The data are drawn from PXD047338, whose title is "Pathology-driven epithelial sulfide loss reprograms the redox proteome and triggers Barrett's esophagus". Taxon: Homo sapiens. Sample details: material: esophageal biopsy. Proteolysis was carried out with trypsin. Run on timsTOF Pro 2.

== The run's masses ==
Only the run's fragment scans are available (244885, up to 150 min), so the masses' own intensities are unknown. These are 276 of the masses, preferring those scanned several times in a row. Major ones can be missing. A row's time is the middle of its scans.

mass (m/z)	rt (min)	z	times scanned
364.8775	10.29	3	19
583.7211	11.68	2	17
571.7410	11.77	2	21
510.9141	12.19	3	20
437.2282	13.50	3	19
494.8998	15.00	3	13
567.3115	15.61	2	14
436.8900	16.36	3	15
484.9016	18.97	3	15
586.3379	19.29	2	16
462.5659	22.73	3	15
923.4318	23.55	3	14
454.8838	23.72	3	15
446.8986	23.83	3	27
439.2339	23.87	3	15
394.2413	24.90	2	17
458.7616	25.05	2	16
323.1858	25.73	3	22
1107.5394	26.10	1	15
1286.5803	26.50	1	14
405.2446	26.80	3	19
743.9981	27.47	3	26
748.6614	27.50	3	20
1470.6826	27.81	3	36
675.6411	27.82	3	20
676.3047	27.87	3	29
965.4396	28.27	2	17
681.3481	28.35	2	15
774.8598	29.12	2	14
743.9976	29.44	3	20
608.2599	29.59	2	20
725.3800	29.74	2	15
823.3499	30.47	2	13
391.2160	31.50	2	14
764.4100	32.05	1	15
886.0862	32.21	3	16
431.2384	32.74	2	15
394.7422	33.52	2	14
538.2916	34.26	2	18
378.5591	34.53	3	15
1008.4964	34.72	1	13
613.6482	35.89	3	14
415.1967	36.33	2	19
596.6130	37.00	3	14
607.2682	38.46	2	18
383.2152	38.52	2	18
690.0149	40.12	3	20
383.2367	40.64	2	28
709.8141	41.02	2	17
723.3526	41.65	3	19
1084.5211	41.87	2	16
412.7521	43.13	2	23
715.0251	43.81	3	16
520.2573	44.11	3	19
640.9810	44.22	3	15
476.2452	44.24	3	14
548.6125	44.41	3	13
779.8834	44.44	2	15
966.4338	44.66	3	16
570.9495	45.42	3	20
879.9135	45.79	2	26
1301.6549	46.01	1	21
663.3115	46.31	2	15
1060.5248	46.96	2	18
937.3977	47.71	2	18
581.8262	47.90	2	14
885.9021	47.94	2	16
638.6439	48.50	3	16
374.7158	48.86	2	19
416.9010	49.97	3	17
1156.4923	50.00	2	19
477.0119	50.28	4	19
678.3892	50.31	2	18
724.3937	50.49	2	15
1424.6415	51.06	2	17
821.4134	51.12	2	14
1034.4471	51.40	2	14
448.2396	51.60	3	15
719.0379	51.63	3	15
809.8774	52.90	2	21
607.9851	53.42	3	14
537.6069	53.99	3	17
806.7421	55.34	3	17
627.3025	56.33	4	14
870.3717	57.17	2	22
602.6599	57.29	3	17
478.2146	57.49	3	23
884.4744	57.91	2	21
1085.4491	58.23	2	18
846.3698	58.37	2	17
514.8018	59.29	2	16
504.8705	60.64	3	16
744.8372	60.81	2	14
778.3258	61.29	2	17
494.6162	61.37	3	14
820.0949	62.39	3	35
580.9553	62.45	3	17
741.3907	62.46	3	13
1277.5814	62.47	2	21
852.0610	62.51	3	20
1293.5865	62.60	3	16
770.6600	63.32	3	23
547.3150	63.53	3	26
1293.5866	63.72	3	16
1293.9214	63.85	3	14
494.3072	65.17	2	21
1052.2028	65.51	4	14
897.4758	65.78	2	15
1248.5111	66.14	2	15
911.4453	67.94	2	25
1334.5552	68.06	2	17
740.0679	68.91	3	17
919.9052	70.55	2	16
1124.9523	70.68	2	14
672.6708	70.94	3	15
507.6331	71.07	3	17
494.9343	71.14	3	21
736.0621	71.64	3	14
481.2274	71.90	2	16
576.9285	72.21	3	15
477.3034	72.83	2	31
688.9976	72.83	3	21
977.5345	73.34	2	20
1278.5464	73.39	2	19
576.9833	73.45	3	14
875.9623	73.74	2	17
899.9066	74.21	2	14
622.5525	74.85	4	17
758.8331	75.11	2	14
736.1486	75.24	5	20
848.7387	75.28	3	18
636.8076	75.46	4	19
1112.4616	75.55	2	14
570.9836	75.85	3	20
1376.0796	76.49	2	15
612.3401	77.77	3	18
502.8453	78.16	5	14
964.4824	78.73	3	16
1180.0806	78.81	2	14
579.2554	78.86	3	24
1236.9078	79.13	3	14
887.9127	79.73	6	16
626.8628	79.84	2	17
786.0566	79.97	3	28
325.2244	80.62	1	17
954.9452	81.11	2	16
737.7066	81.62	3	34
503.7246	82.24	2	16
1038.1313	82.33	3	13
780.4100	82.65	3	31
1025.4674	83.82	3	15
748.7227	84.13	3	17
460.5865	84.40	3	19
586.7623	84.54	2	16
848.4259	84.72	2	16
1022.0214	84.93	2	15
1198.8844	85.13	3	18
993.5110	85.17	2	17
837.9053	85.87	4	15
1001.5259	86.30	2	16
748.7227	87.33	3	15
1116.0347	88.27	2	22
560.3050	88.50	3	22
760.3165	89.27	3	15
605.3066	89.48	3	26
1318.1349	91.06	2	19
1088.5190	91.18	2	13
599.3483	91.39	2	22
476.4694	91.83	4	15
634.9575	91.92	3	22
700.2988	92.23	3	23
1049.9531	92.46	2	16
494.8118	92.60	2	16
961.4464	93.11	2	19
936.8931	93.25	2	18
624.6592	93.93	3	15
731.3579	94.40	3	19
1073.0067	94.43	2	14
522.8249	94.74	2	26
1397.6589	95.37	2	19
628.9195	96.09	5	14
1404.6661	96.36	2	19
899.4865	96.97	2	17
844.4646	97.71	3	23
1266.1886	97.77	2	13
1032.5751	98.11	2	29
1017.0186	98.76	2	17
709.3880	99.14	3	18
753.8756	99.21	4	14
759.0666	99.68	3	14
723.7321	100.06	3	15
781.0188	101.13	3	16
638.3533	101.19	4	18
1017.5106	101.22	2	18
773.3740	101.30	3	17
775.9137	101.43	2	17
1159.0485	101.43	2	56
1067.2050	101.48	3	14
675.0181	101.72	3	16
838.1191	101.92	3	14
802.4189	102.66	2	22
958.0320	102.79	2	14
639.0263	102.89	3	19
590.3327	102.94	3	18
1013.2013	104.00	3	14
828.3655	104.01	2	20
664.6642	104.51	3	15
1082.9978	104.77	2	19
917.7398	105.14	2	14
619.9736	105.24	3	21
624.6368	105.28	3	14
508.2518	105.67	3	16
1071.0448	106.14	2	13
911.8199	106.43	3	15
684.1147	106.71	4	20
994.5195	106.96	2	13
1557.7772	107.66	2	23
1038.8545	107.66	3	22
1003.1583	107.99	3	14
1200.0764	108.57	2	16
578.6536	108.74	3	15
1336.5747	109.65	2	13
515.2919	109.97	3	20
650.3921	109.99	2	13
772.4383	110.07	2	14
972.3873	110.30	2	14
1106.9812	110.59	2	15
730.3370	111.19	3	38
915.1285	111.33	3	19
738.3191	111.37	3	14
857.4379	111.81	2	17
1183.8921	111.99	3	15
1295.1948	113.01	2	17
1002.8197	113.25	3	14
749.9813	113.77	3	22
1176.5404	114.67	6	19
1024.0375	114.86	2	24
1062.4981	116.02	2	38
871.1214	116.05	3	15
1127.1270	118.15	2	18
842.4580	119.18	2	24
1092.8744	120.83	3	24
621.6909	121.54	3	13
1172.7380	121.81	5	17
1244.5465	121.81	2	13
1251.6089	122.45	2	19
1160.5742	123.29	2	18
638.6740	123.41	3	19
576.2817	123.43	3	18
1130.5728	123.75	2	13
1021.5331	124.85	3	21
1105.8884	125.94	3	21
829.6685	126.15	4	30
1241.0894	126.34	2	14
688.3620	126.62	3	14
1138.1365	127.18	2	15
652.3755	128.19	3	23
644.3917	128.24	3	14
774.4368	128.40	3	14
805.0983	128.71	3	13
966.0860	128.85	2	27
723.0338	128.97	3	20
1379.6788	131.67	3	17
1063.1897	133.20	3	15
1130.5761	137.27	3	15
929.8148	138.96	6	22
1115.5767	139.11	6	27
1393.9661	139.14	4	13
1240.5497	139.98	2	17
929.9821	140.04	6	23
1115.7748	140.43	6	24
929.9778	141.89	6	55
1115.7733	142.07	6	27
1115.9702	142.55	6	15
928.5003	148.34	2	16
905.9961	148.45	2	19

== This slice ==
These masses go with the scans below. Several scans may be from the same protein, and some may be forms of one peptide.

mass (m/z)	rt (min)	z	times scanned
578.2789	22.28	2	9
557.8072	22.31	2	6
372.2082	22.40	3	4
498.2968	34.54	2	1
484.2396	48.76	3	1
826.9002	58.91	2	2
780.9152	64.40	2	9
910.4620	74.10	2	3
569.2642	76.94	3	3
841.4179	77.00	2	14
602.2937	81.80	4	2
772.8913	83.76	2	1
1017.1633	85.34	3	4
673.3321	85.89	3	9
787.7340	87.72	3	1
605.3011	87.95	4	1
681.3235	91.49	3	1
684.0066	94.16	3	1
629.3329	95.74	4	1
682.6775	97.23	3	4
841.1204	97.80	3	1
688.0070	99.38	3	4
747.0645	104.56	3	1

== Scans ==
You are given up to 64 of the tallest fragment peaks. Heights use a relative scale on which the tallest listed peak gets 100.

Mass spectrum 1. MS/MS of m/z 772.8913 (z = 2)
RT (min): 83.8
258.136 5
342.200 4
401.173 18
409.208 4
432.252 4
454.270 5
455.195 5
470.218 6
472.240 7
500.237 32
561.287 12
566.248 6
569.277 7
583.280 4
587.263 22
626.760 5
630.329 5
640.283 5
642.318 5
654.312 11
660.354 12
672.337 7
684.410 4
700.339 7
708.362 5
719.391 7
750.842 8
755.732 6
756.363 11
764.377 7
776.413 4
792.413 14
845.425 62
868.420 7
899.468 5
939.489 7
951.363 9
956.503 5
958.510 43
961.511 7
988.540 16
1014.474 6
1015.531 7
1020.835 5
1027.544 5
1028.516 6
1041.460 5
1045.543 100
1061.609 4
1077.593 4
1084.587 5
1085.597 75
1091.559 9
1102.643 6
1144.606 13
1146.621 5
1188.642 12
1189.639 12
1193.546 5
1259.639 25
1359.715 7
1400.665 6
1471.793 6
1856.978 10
Putative IDs:
1. GEVDVSLANVEGDLK	confident
Interpreted peaks: {"1045.54": "y10", "845.43": "y8", "958.51": "y9", "500.24": "b5", "1259.64": "y12", "587.26": "b6", "401.17": "b4", "1144.61": "y11", "660.35": "y6", "561.29": "y5", "472.24": "a5", "700.34": "b7", "868.42": "b9-NH3", "764.38": "parent-NH3^2", "1028.52": "y10-NH3", "1027.54": "y10-H2O", "630.33": "y12^2", "432.25": "y4"}

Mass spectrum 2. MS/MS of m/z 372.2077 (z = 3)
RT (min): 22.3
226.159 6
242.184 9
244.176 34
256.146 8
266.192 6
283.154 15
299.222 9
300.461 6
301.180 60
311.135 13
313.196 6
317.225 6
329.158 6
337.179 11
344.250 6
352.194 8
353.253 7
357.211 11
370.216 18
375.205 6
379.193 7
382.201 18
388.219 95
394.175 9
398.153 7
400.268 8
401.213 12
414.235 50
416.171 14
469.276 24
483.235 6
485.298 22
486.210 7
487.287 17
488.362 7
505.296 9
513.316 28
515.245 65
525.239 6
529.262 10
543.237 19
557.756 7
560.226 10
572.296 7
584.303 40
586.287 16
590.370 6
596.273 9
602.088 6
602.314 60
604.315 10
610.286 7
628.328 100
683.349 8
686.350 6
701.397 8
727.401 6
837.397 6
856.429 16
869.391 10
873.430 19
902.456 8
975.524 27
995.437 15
Putative IDs:
1. LKGDVDVSGPK	confident
Interpreted peaks: {"628.33": "b6", "388.22": "y4", "602.31": "y6", "414.24": "b4", "584.30": "y6-H2O", "469.28": "y5-H2O", "873.43": "y9", "487.29": "y5", "242.18": "b2", "727.40": "b7"}

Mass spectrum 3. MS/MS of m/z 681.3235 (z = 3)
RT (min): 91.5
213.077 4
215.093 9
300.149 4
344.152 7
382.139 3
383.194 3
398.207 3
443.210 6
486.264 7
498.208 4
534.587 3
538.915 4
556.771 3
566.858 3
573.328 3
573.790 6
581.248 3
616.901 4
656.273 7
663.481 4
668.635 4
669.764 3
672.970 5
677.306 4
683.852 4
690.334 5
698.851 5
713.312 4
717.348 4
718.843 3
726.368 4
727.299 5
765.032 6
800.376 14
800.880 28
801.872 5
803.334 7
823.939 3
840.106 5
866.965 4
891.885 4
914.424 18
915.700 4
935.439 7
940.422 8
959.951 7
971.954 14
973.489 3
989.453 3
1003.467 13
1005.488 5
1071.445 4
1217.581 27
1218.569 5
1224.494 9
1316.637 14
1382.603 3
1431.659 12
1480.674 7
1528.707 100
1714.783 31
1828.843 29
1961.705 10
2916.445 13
Putative IDs:
1. VDINAPDVDVQGPDWHLK + an aluminium ion in place of three protons (+23.958 Da) (site open)	possible
Interpreted peaks: {"1714.78": "y15", "800.88": "y14^2", "914.42": "y16^2", "971.95": "y17^2", "1218.57": "y10", "891.89": "b16^2", "398.21": "y6^2"}

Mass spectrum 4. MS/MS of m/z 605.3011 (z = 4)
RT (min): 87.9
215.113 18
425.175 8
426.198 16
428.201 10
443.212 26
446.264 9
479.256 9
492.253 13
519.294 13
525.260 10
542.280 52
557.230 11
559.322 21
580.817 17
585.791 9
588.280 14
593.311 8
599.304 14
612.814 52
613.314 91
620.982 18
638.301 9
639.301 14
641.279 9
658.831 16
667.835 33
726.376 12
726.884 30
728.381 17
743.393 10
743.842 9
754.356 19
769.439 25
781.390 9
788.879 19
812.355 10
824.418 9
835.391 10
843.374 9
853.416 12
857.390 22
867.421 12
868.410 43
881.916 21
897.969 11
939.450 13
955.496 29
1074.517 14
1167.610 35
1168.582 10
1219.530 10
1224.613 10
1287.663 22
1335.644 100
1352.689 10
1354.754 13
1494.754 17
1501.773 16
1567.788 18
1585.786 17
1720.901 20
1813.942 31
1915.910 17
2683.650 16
Putative IDs:
1. VDIDVPDVNVQGPDWHLKM(ox)PK	confident
Interpreted peaks: {"1335.64": "y11-NH3", "542.28": "b5", "612.81": "y10^2", "1167.61": "y9", "667.84": "y11-H2O^2", "443.21": "b4", "769.44": "y6", "881.92": "y15-NH3^2", "754.36": "b7", "426.20": "int PDVN", "519.29": "y4", "726.38": "y12^2", "853.42": "b8", "1352.69": "y11", "1224.61": "y10", "824.42": "y14-NH3^2"}

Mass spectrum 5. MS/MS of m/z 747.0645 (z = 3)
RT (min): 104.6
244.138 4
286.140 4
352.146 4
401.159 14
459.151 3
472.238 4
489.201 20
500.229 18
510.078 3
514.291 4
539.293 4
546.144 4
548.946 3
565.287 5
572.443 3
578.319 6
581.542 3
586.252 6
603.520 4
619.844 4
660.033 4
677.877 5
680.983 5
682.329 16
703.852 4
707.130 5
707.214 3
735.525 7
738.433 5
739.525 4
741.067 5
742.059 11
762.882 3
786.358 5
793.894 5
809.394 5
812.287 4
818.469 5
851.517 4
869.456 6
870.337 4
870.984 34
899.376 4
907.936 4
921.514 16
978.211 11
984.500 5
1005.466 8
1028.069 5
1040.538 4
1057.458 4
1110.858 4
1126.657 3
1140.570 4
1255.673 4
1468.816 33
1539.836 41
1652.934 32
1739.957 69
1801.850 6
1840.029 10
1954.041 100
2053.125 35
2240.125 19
Against scan 1, the neutral mass is about 694.40 Da heavier. Shared peaks include that scan's b5. Moved by the same mass: scan 1's y4 to 1126.66 (y11 here), y5 to 1255.67 (y12 here), y8 to 1539.84 (y15 here), y9 to 1652.93 (y16 here), y10 to 1739.96 (y17 here).
Putative IDs:
1. GEVDVSLANVEGDLKGPALDIK	probable
Interpreted peaks: {"1954.04": "y19", "1739.96": "y17", "1539.84": "y15", "2053.13": "y20", "1468.82": "y14", "1652.93": "y16", "500.23": "b5", "682.33": "b7-H2O", "401.16": "b4", "741.07": "parent-H2O^3", "677.88": "y13^2", "984.50": "b10", "1255.67": "y12", "472.24": "a5", "619.84": "y12-NH3^2", "286.14": "b3", "1126.66": "y11"}

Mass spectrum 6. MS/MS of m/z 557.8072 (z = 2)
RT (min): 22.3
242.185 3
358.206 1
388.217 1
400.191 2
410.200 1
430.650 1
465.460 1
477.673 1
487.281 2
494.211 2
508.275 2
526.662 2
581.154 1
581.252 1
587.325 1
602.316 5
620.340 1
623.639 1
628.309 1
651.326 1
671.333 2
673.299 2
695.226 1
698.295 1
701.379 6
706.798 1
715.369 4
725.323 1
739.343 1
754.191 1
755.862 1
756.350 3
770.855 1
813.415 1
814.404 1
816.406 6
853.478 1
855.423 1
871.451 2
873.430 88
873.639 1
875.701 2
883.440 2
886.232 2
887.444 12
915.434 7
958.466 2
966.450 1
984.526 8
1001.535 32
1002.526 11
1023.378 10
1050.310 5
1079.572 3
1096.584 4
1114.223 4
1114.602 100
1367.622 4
Same neutral mass as scan 2, at another charge and at about the same time. The peaks in common include scan 2's b2, y4, y5, y6 and y9.
Putative IDs:
1. LKGDVDVSGPK	confident
Interpreted peaks: {"1114.60": "parent", "873.43": "y9", "1001.54": "y10", "701.38": "y7", "816.41": "y8", "602.32": "y6", "242.19": "b2", "487.28": "y5", "400.19": "y8-NH3^2", "871.45": "b9", "388.22": "y4", "855.42": "y9-H2O"}

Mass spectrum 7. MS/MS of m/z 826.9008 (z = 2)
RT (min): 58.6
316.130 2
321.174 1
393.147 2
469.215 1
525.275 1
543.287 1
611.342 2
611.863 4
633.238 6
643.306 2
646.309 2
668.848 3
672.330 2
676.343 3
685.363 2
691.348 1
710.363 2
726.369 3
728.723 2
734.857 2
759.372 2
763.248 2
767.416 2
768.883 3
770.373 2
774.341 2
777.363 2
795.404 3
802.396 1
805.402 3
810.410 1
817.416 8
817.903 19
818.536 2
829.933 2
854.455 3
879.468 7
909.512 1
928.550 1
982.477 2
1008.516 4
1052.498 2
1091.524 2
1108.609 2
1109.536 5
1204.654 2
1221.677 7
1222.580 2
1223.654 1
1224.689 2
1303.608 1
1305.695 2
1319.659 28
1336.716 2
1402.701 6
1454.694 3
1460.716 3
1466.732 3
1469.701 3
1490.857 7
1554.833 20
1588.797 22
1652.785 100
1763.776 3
Putative IDs:
1. VSM(ox)PDVELNLKS(ph)PK	possible
Interpreted peaks: {"1652.79": "parent", "1319.66": "y11", "817.90": "parent-H2O^2", "879.47": "y7", "1221.68": "y11-H3PO4", "1402.70": "y12-CH4SO", "1008.52": "y8", "316.13": "b3-H2O", "777.36": "y13^2", "611.34": "y11-H3PO4^2", "774.34": "b7", "393.15": "y3-H2O"}

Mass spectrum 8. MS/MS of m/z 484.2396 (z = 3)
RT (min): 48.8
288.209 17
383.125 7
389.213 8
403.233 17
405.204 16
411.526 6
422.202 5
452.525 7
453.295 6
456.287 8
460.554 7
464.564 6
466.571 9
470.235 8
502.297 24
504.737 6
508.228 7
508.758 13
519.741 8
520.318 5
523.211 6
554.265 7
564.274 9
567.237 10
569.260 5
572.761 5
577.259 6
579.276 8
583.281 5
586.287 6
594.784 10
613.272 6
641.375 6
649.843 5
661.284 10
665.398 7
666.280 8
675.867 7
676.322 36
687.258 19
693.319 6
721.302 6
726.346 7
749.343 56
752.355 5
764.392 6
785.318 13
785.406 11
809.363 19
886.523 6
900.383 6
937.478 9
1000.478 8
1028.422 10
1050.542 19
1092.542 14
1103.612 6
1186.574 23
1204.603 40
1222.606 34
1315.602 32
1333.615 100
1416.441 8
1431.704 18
Putative IDs:
1. VEGDLKGPEVDIR plus an aluminium ion in place of three protons (+23.958 Da), site not determined	probable
Interpreted peaks: {"1333.62": "y12-H2O", "1204.60": "y11-H2O", "676.32": "y12^2", "1222.61": "y11", "502.30": "y4", "1050.54": "y9", "809.36": "y7", "403.23": "y3", "937.48": "y8", "752.36": "y6"}

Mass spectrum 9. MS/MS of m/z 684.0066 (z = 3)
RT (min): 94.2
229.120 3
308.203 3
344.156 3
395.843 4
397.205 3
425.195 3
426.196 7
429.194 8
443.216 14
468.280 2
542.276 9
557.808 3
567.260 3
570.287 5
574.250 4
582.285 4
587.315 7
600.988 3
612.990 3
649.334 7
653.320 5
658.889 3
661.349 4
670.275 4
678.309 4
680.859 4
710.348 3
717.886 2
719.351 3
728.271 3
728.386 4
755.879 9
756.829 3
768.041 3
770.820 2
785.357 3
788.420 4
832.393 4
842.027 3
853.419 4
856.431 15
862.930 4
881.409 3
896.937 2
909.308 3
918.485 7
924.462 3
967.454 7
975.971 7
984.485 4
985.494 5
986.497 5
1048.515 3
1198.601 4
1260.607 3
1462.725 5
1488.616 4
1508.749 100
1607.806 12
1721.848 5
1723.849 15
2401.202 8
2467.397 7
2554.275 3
Putative IDs:
1. VDIDVPDVNVQGPDW(kyn)HLK	unlikely
Interpreted peaks: {"1508.75": "y13", "856.43": "y7", "443.22": "b4", "1607.81": "y14", "542.28": "b5", "918.49": "y16^2", "975.97": "y17^2", "426.20": "int PDVN", "967.45": "b9", "587.32": "y4", "986.50": "y8+2i", "653.32": "int PDVNVQ", "985.49": "y8+i", "853.42": "b8", "984.49": "y8", "425.20": "b4-H2O", "1048.52": "b10-H2O"}

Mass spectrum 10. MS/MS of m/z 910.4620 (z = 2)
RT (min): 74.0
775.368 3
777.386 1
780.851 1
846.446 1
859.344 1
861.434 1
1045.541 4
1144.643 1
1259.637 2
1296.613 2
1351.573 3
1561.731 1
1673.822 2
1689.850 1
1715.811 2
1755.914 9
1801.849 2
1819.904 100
Putative IDs:
1. M(ox)KGEVDVSLANVEGDLK	probable
Interpreted peaks: {"1045.54": "y10", "775.37": "b7", "1259.64": "b12", "1673.82": "b16", "1144.64": "y11", "780.85": "b15^2"}

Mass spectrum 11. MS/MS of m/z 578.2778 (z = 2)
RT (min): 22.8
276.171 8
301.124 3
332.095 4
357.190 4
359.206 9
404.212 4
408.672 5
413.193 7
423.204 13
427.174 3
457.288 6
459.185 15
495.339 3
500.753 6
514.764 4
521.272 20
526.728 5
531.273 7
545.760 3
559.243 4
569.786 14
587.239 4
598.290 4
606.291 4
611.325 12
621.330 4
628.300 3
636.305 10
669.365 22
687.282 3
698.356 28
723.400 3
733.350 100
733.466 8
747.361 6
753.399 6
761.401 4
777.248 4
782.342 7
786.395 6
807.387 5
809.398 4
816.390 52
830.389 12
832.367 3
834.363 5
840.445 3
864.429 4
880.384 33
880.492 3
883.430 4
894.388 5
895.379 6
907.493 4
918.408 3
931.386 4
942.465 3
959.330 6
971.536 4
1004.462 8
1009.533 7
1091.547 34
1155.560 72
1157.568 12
Putative IDs:
1. FKM(ox)PDM(ox)NIK	confident
Interpreted peaks: {"733.35": "y6", "816.39": "y7-CH4SO", "880.38": "y7", "521.27": "y4", "423.20": "b3", "636.31": "y5", "359.21": "b3-CH4SO", "276.17": "b2", "832.37": "b7-CH4SO"}

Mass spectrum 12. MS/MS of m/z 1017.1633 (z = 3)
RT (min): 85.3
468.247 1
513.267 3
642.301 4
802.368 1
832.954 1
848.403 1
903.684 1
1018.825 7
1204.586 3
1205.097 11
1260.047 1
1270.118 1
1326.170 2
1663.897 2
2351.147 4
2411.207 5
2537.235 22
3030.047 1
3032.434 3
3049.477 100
Putative IDs:
1. GDINIEGPSM(ox)NIEGPDLNVEGPEGGLKGPK	possible
Interpreted peaks: {"3049.48": "parent", "2537.24": "y25", "2351.15": "y23", "642.30": "b6", "513.27": "b5", "1204.59": "y24^2", "1663.90": "y17"}

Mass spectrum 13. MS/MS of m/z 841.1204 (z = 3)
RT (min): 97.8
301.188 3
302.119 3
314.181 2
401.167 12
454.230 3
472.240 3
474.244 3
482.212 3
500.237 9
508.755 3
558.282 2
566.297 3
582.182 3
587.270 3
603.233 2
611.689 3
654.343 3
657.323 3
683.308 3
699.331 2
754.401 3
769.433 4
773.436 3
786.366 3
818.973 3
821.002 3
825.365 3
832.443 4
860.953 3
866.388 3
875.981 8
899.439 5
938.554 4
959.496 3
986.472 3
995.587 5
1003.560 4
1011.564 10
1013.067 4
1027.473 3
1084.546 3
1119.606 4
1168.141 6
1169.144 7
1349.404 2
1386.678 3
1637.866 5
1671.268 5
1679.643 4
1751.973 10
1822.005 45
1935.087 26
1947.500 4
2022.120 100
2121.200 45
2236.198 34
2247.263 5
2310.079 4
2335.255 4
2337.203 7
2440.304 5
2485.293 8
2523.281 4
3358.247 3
Compared with scan 5, the neutral mass is about 282.17 Da heavier. Shared peaks include scan 5's b4 and b5. Shifted by that mass, divided by the ion's charge: scan 5's y13^2 to 818.97 (y16^2 here), y15 to 1822.01 (y18 here), y16 to 1935.09 (y19 here), y17 to 2022.12 (y20 here), y19 to 2236.20 (y22 here).
Putative IDs:
1. GEVDVSLANVEGDLKGPALDIKGPK	confident
Interpreted peaks: {"2022.12": "y20", "2121.20": "y21", "1822.01": "y18", "2236.20": "y22", "1935.09": "y19", "401.17": "b4", "1011.56": "y20^2", "500.24": "b5", "875.98": "y17^2", "1168.14": "y23^2", "995.59": "y10", "769.43": "y15^2", "2335.26": "y23", "938.55": "y9", "818.97": "y16^2", "587.27": "b6", "301.19": "y3", "472.24": "a5"}

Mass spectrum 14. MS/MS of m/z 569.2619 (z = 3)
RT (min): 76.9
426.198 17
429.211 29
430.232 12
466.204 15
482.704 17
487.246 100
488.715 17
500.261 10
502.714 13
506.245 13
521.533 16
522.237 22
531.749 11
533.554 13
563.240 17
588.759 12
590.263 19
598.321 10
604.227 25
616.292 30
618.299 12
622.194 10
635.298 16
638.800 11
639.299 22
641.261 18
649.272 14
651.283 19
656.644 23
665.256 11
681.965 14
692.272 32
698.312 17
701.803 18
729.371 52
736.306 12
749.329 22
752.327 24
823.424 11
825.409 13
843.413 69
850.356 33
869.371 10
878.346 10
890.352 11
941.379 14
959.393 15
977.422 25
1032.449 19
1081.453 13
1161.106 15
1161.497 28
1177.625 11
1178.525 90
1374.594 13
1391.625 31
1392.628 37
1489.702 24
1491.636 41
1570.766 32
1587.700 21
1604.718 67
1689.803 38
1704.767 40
Putative IDs:
1. VDVDVPDVNIEGPDAK with an aluminium ion in place of three protons (+23.958 Da) (unlocalised)	probable
Interpreted peaks: {"487.25": "y5", "1178.53": "y11", "843.41": "y8", "729.37": "y7", "1392.63": "y13", "616.29": "y6", "1161.50": "y11-NH3", "977.42": "b9", "639.30": "y12^2", "563.24": "int PD(al)VNI", "959.39": "b9-H2O", "825.41": "y8-H2O", "1081.45": "y10", "1374.59": "y13-H2O", "430.23": "y4"}

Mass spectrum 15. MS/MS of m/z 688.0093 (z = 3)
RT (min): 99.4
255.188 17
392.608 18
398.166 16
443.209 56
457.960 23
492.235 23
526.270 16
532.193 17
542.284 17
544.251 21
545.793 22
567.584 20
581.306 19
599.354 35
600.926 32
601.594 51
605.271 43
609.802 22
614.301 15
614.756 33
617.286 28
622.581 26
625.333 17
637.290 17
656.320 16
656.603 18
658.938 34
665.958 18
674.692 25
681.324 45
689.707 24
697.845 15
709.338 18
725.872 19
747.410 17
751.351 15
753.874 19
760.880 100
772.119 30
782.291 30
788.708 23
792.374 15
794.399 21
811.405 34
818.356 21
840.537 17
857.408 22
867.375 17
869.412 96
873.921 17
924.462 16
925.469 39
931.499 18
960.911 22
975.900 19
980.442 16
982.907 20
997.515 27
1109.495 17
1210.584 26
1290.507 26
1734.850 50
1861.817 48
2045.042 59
Putative IDs: unknown

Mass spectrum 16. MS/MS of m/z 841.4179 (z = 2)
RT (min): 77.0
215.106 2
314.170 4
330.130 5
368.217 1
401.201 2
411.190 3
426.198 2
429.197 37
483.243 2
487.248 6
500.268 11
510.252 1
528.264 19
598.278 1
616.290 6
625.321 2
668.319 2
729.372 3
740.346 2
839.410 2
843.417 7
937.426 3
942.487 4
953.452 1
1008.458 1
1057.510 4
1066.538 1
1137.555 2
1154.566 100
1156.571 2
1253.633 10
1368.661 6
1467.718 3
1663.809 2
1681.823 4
Against scan 14, the neutral mass is about 23.94 Da lighter. The peaks in common include scan 14's y5, y6, y7 and y8. Shifted by that mass: scan 14's y10 to 1057.51, y11 to 1154.57, y13 to 1368.66.
Putative IDs:
1. VDVDVPDVNIEGPDAK	confident
Interpreted peaks: {"1154.57": "y11", "429.20": "b4", "528.26": "b5", "500.27": "a5", "1253.63": "y12", "843.42": "y8", "616.29": "y6", "487.25": "y5", "1368.66": "y13", "330.13": "int DVD", "1057.51": "y10", "1681.82": "parent", "314.17": "b3", "942.49": "y9", "1467.72": "y14", "729.37": "y7", "411.19": "b4-H2O", "839.41": "b8", "215.11": "b2", "426.20": "int PDVN", "401.20": "a4", "625.32": "b6", "668.32": "int PDVNIE", "740.35": "b7", "1066.54": "b10", "510.25": "b5-H2O", "953.45": "b9", "598.28": "y6-H2O"}

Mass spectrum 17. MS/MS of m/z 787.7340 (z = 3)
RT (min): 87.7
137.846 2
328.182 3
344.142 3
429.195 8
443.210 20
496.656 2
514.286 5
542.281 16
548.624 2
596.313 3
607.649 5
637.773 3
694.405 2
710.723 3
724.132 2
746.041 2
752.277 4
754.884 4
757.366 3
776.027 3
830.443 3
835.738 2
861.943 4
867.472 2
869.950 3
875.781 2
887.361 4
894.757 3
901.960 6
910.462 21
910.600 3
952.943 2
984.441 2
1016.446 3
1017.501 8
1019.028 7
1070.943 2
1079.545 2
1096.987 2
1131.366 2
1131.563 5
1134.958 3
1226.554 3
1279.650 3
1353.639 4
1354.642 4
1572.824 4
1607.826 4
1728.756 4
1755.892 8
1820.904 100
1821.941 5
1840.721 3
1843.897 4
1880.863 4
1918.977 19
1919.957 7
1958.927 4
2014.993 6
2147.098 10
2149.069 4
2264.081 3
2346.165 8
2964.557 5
Putative IDs:
1. VDIDVPDVGVQGPDWHLKM(ox)PK	likely
2. VDIDVPDVGVQGPDW(ox)HLKMPK	unlikely
Positional isomers that this scan does not fully resolve.
Interpreted peaks under the best match: {"910.46": "b9", "443.21": "b4", "1918.98": "y17", "542.28": "b5", "2147.10": "y19", "1017.50": "y18^2", "901.96": "y16-NH3^2", "1131.56": "y20^2", "514.29": "a5", "754.88": "y13^2", "1607.83": "y14", "861.94": "y15^2", "328.18": "b3", "344.14": "int DID"}

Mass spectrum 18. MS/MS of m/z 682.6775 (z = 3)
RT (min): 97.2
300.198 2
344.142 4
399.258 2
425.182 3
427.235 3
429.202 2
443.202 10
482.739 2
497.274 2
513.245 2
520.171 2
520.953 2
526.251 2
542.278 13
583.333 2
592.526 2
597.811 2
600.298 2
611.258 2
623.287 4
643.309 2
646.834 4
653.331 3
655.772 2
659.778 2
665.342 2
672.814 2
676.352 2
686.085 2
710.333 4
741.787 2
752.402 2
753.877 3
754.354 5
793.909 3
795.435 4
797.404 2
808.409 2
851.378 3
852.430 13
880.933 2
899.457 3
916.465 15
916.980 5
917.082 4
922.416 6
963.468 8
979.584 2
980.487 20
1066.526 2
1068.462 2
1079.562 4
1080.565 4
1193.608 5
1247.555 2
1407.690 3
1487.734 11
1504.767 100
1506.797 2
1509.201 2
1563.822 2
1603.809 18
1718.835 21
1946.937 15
Relative to scan 4, this peptide measures about 372.16 Da lighter. Recurring here: scan 4's b5 and b7. Shifted by that mass: scan 4's y10 to 852.43 (y7 here).
Putative IDs:
1. VDIDVPDVNVQGPDWHLK	confident
Interpreted peaks: {"1718.84": "y15", "980.49": "y8", "1603.81": "y14", "1946.94": "y17", "916.47": "y16^2", "852.43": "y7", "542.28": "b5", "1487.73": "y13-NH3", "963.47": "y8-NH3", "754.35": "b7", "1193.61": "y10", "344.14": "int DID", "646.83": "y11^2", "1080.57": "y9+i", "1079.56": "y9", "1407.69": "y12", "1066.53": "b10", "583.33": "y4"}

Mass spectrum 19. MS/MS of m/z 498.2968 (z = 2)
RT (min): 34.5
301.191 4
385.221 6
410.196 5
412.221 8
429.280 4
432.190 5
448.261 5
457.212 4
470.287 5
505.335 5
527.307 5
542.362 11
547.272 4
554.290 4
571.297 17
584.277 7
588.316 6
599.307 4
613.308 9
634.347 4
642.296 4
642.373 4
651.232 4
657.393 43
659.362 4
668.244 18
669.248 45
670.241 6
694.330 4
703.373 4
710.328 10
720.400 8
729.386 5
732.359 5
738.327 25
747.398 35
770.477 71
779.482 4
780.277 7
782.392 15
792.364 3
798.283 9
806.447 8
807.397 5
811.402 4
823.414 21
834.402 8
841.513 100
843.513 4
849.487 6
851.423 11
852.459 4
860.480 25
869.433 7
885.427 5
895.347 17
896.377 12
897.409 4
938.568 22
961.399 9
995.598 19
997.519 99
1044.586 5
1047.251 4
Putative IDs:
1. GPALDIKGPK	confident
Interpreted peaks: {"841.51": "y8", "770.48": "y7", "657.39": "y6", "938.57": "y9", "542.36": "y5", "849.49": "b9", "301.19": "y3", "429.28": "y4"}

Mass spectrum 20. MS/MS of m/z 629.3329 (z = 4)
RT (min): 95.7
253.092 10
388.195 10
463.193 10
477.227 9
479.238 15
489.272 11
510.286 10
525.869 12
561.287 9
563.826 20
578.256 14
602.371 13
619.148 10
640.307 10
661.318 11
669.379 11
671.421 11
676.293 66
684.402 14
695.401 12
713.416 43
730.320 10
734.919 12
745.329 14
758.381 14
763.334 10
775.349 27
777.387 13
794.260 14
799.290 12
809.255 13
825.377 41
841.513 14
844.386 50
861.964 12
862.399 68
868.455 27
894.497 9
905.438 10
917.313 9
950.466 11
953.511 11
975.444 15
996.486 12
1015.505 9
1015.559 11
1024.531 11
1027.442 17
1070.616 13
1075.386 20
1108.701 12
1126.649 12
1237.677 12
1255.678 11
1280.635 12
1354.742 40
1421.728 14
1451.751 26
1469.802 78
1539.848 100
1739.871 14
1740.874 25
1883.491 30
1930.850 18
Compared with scan 5, the neutral mass is about 275.13 Da heavier. Recurring here: scan 5's y11, y12 and y15. Shifted by that mass: scan 5's b4 to 676.29 (b6 here).
Putative IDs:
1. M(ox)KGEVDVSLANVEGDLKGPALDIK	probable
Interpreted peaks: {"1539.85": "y15", "862.40": "b8", "676.29": "b6", "844.39": "b8-H2O", "713.42": "y7", "1354.74": "y13", "1451.75": "y14-NH3", "563.83": "y11^2", "479.24": "b9-H2O^2", "841.51": "y8", "695.40": "y7-H2O", "1126.65": "y11", "861.96": "y17-NH3^2", "1237.68": "y12-H2O", "669.38": "y13-NH3^2", "1255.68": "y12"}

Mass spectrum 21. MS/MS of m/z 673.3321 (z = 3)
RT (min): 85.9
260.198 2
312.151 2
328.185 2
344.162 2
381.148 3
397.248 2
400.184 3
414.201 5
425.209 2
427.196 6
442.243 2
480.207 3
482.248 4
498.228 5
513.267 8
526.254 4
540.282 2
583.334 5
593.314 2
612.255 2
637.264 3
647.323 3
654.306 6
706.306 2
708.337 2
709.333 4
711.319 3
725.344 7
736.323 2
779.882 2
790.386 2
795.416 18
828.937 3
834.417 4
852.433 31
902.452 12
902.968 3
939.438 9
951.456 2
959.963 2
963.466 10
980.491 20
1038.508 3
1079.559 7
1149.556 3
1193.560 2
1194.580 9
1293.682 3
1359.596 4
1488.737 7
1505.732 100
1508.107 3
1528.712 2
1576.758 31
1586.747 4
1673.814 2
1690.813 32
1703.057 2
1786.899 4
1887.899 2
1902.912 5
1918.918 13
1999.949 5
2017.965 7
Putative IDs:
1. VDINAPDVDVQGPDWHLK	confident
Interpreted peaks: {"1505.73": "y13", "1690.81": "y15", "852.43": "y7", "1576.76": "y14", "980.49": "y8", "795.42": "y6", "1918.92": "y17", "902.45": "y16^2", "963.47": "y8-NH3", "939.44": "b9", "1194.58": "y10", "513.27": "b5", "725.34": "b7", "1079.56": "y9", "654.31": "int PDVDVQ", "583.33": "y4", "834.42": "y7-H2O", "400.18": "int DVQG", "1038.51": "b10", "647.32": "y11^2", "959.96": "y17^2", "260.20": "y2", "779.88": "y14-H2O^2", "540.28": "y9^2", "328.19": "b3", "951.46": "y17-NH3^2"}

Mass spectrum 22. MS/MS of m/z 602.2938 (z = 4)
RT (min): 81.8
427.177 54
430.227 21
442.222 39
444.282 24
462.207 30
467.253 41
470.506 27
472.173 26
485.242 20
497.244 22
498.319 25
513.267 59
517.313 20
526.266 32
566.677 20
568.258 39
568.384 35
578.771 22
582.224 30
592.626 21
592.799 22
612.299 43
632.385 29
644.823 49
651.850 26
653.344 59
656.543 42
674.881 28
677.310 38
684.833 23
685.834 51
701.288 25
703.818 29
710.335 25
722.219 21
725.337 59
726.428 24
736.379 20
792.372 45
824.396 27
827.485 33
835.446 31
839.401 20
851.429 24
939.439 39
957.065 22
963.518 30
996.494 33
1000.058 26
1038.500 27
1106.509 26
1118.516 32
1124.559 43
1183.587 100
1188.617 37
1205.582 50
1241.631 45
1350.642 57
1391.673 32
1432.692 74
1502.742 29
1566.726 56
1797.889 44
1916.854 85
Putative IDs:
1. VDINAPDVDVQGPDW(ox)HLKM(ox)PK	unlikely
Interpreted peaks: {"1183.59": "y9", "725.34": "b7", "513.27": "b5", "1350.64": "y11-H2O", "427.18": "int PDVD", "1205.58": "b12-H2O", "612.30": "y10-NH3^2", "442.22": "b4", "939.44": "b9", "632.39": "y5", "824.40": "b8", "1038.50": "b10", "684.83": "y11^2"}

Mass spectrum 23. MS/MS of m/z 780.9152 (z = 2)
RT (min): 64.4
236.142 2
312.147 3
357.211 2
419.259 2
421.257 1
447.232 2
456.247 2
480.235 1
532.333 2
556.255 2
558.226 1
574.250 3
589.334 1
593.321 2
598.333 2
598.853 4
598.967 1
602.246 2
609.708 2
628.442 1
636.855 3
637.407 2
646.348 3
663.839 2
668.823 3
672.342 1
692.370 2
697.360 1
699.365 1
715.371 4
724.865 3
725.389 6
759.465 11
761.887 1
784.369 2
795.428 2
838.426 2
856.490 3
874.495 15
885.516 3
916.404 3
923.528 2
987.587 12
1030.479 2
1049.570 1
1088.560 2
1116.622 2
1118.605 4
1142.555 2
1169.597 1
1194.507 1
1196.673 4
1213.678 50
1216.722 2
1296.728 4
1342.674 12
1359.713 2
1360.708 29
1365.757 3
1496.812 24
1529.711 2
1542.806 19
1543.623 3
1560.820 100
Putative IDs:
1. ISM(ox)PEIDLNLKGSK	confident
Interpreted peaks: {"1560.82": "parent", "1213.68": "y11", "1360.71": "y12", "874.50": "y8", "987.59": "y9", "759.47": "y7", "715.37": "y13-H2O^2", "856.49": "y8-H2O", "574.25": "b5", "419.26": "y4", "1116.62": "y10", "1142.56": "b10", "598.33": "y11-H2O^2", "672.34": "y12-NH3^2"}

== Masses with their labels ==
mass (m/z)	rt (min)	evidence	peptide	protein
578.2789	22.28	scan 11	FKM(ox)PDM(ox)NIK	AHNAK
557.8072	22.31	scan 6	LKGDVDVSGPK	AHNAK
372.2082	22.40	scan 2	LKGDVDVSGPK	AHNAK
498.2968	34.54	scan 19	GPALDIKGPK	AHNAK
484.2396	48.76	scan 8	VEGDLKGPEVDIR and an aluminium ion in place of three protons (+23.958 Da), position not fixed by the fragments	AHNAK
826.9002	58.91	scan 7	VSM(ox)PDVELNLKS(ph)PK (uncertain)	AHNAK, if the peptide is right
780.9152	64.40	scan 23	ISM(ox)PEIDLNLKGSK	AHNAK
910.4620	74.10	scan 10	M(ox)KGEVDVSLANVEGDLK	AHNAK
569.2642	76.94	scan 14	VDVDVPDVNIEGPDAK + an aluminium ion in place of three protons (+23.958 Da) (site open)	AHNAK
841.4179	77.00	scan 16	VDVDVPDVNIEGPDAK	AHNAK
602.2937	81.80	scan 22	VDINAPDVDVQGPDW(ox)HLKM(ox)PK (only a guess)	AHNAK, if the peptide is right
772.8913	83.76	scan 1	GEVDVSLANVEGDLK	AHNAK
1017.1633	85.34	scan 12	GDINIEGPSM(ox)NIEGPDLNVEGPEGGLKGPK (uncertain)	AHNAK, if the peptide is right
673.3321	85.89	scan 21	VDINAPDVDVQGPDWHLK	AHNAK
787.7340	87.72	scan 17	VDIDVPDVGVQGPDWHLKM(ox)PK (uncertain)	AHNAK, if the peptide is right
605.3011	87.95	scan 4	VDIDVPDVNVQGPDWHLKM(ox)PK	AHNAK
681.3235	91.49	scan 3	VDINAPDVDVQGPDWHLK plus an aluminium ion in place of three protons (+23.958 Da), site not determined (only a guess)	AHNAK, if the peptide is right
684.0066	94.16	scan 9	VDIDVPDVNVQGPDW(kyn)HLK (only a guess)	AHNAK, if the peptide is right
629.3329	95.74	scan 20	M(ox)KGEVDVSLANVEGDLKGPALDIK	AHNAK
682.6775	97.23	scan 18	VDIDVPDVNVQGPDWHLK	AHNAK
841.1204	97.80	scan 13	GEVDVSLANVEGDLKGPALDIKGPK	AHNAK
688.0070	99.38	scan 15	unlabelled	-
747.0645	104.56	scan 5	GEVDVSLANVEGDLKGPALDIK	AHNAK

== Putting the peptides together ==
- Scans 1, 2, 4, 5, 6, 8, 10, 11, 13, 14, 16, 18, 19, 20, 21 and 23: 14 peptides of Neuroblast differentiation-associated protein AHNAK (AHNAK, Q09666). These scans cover residues 2876-2896, 2988-3000, 3132-3149, 3186-3201, 3233-3259, 3293-3317 and 3531-3539 of its 5890 residues. Scans 3, 7, 9, 12, 17 and 22 may belong here too.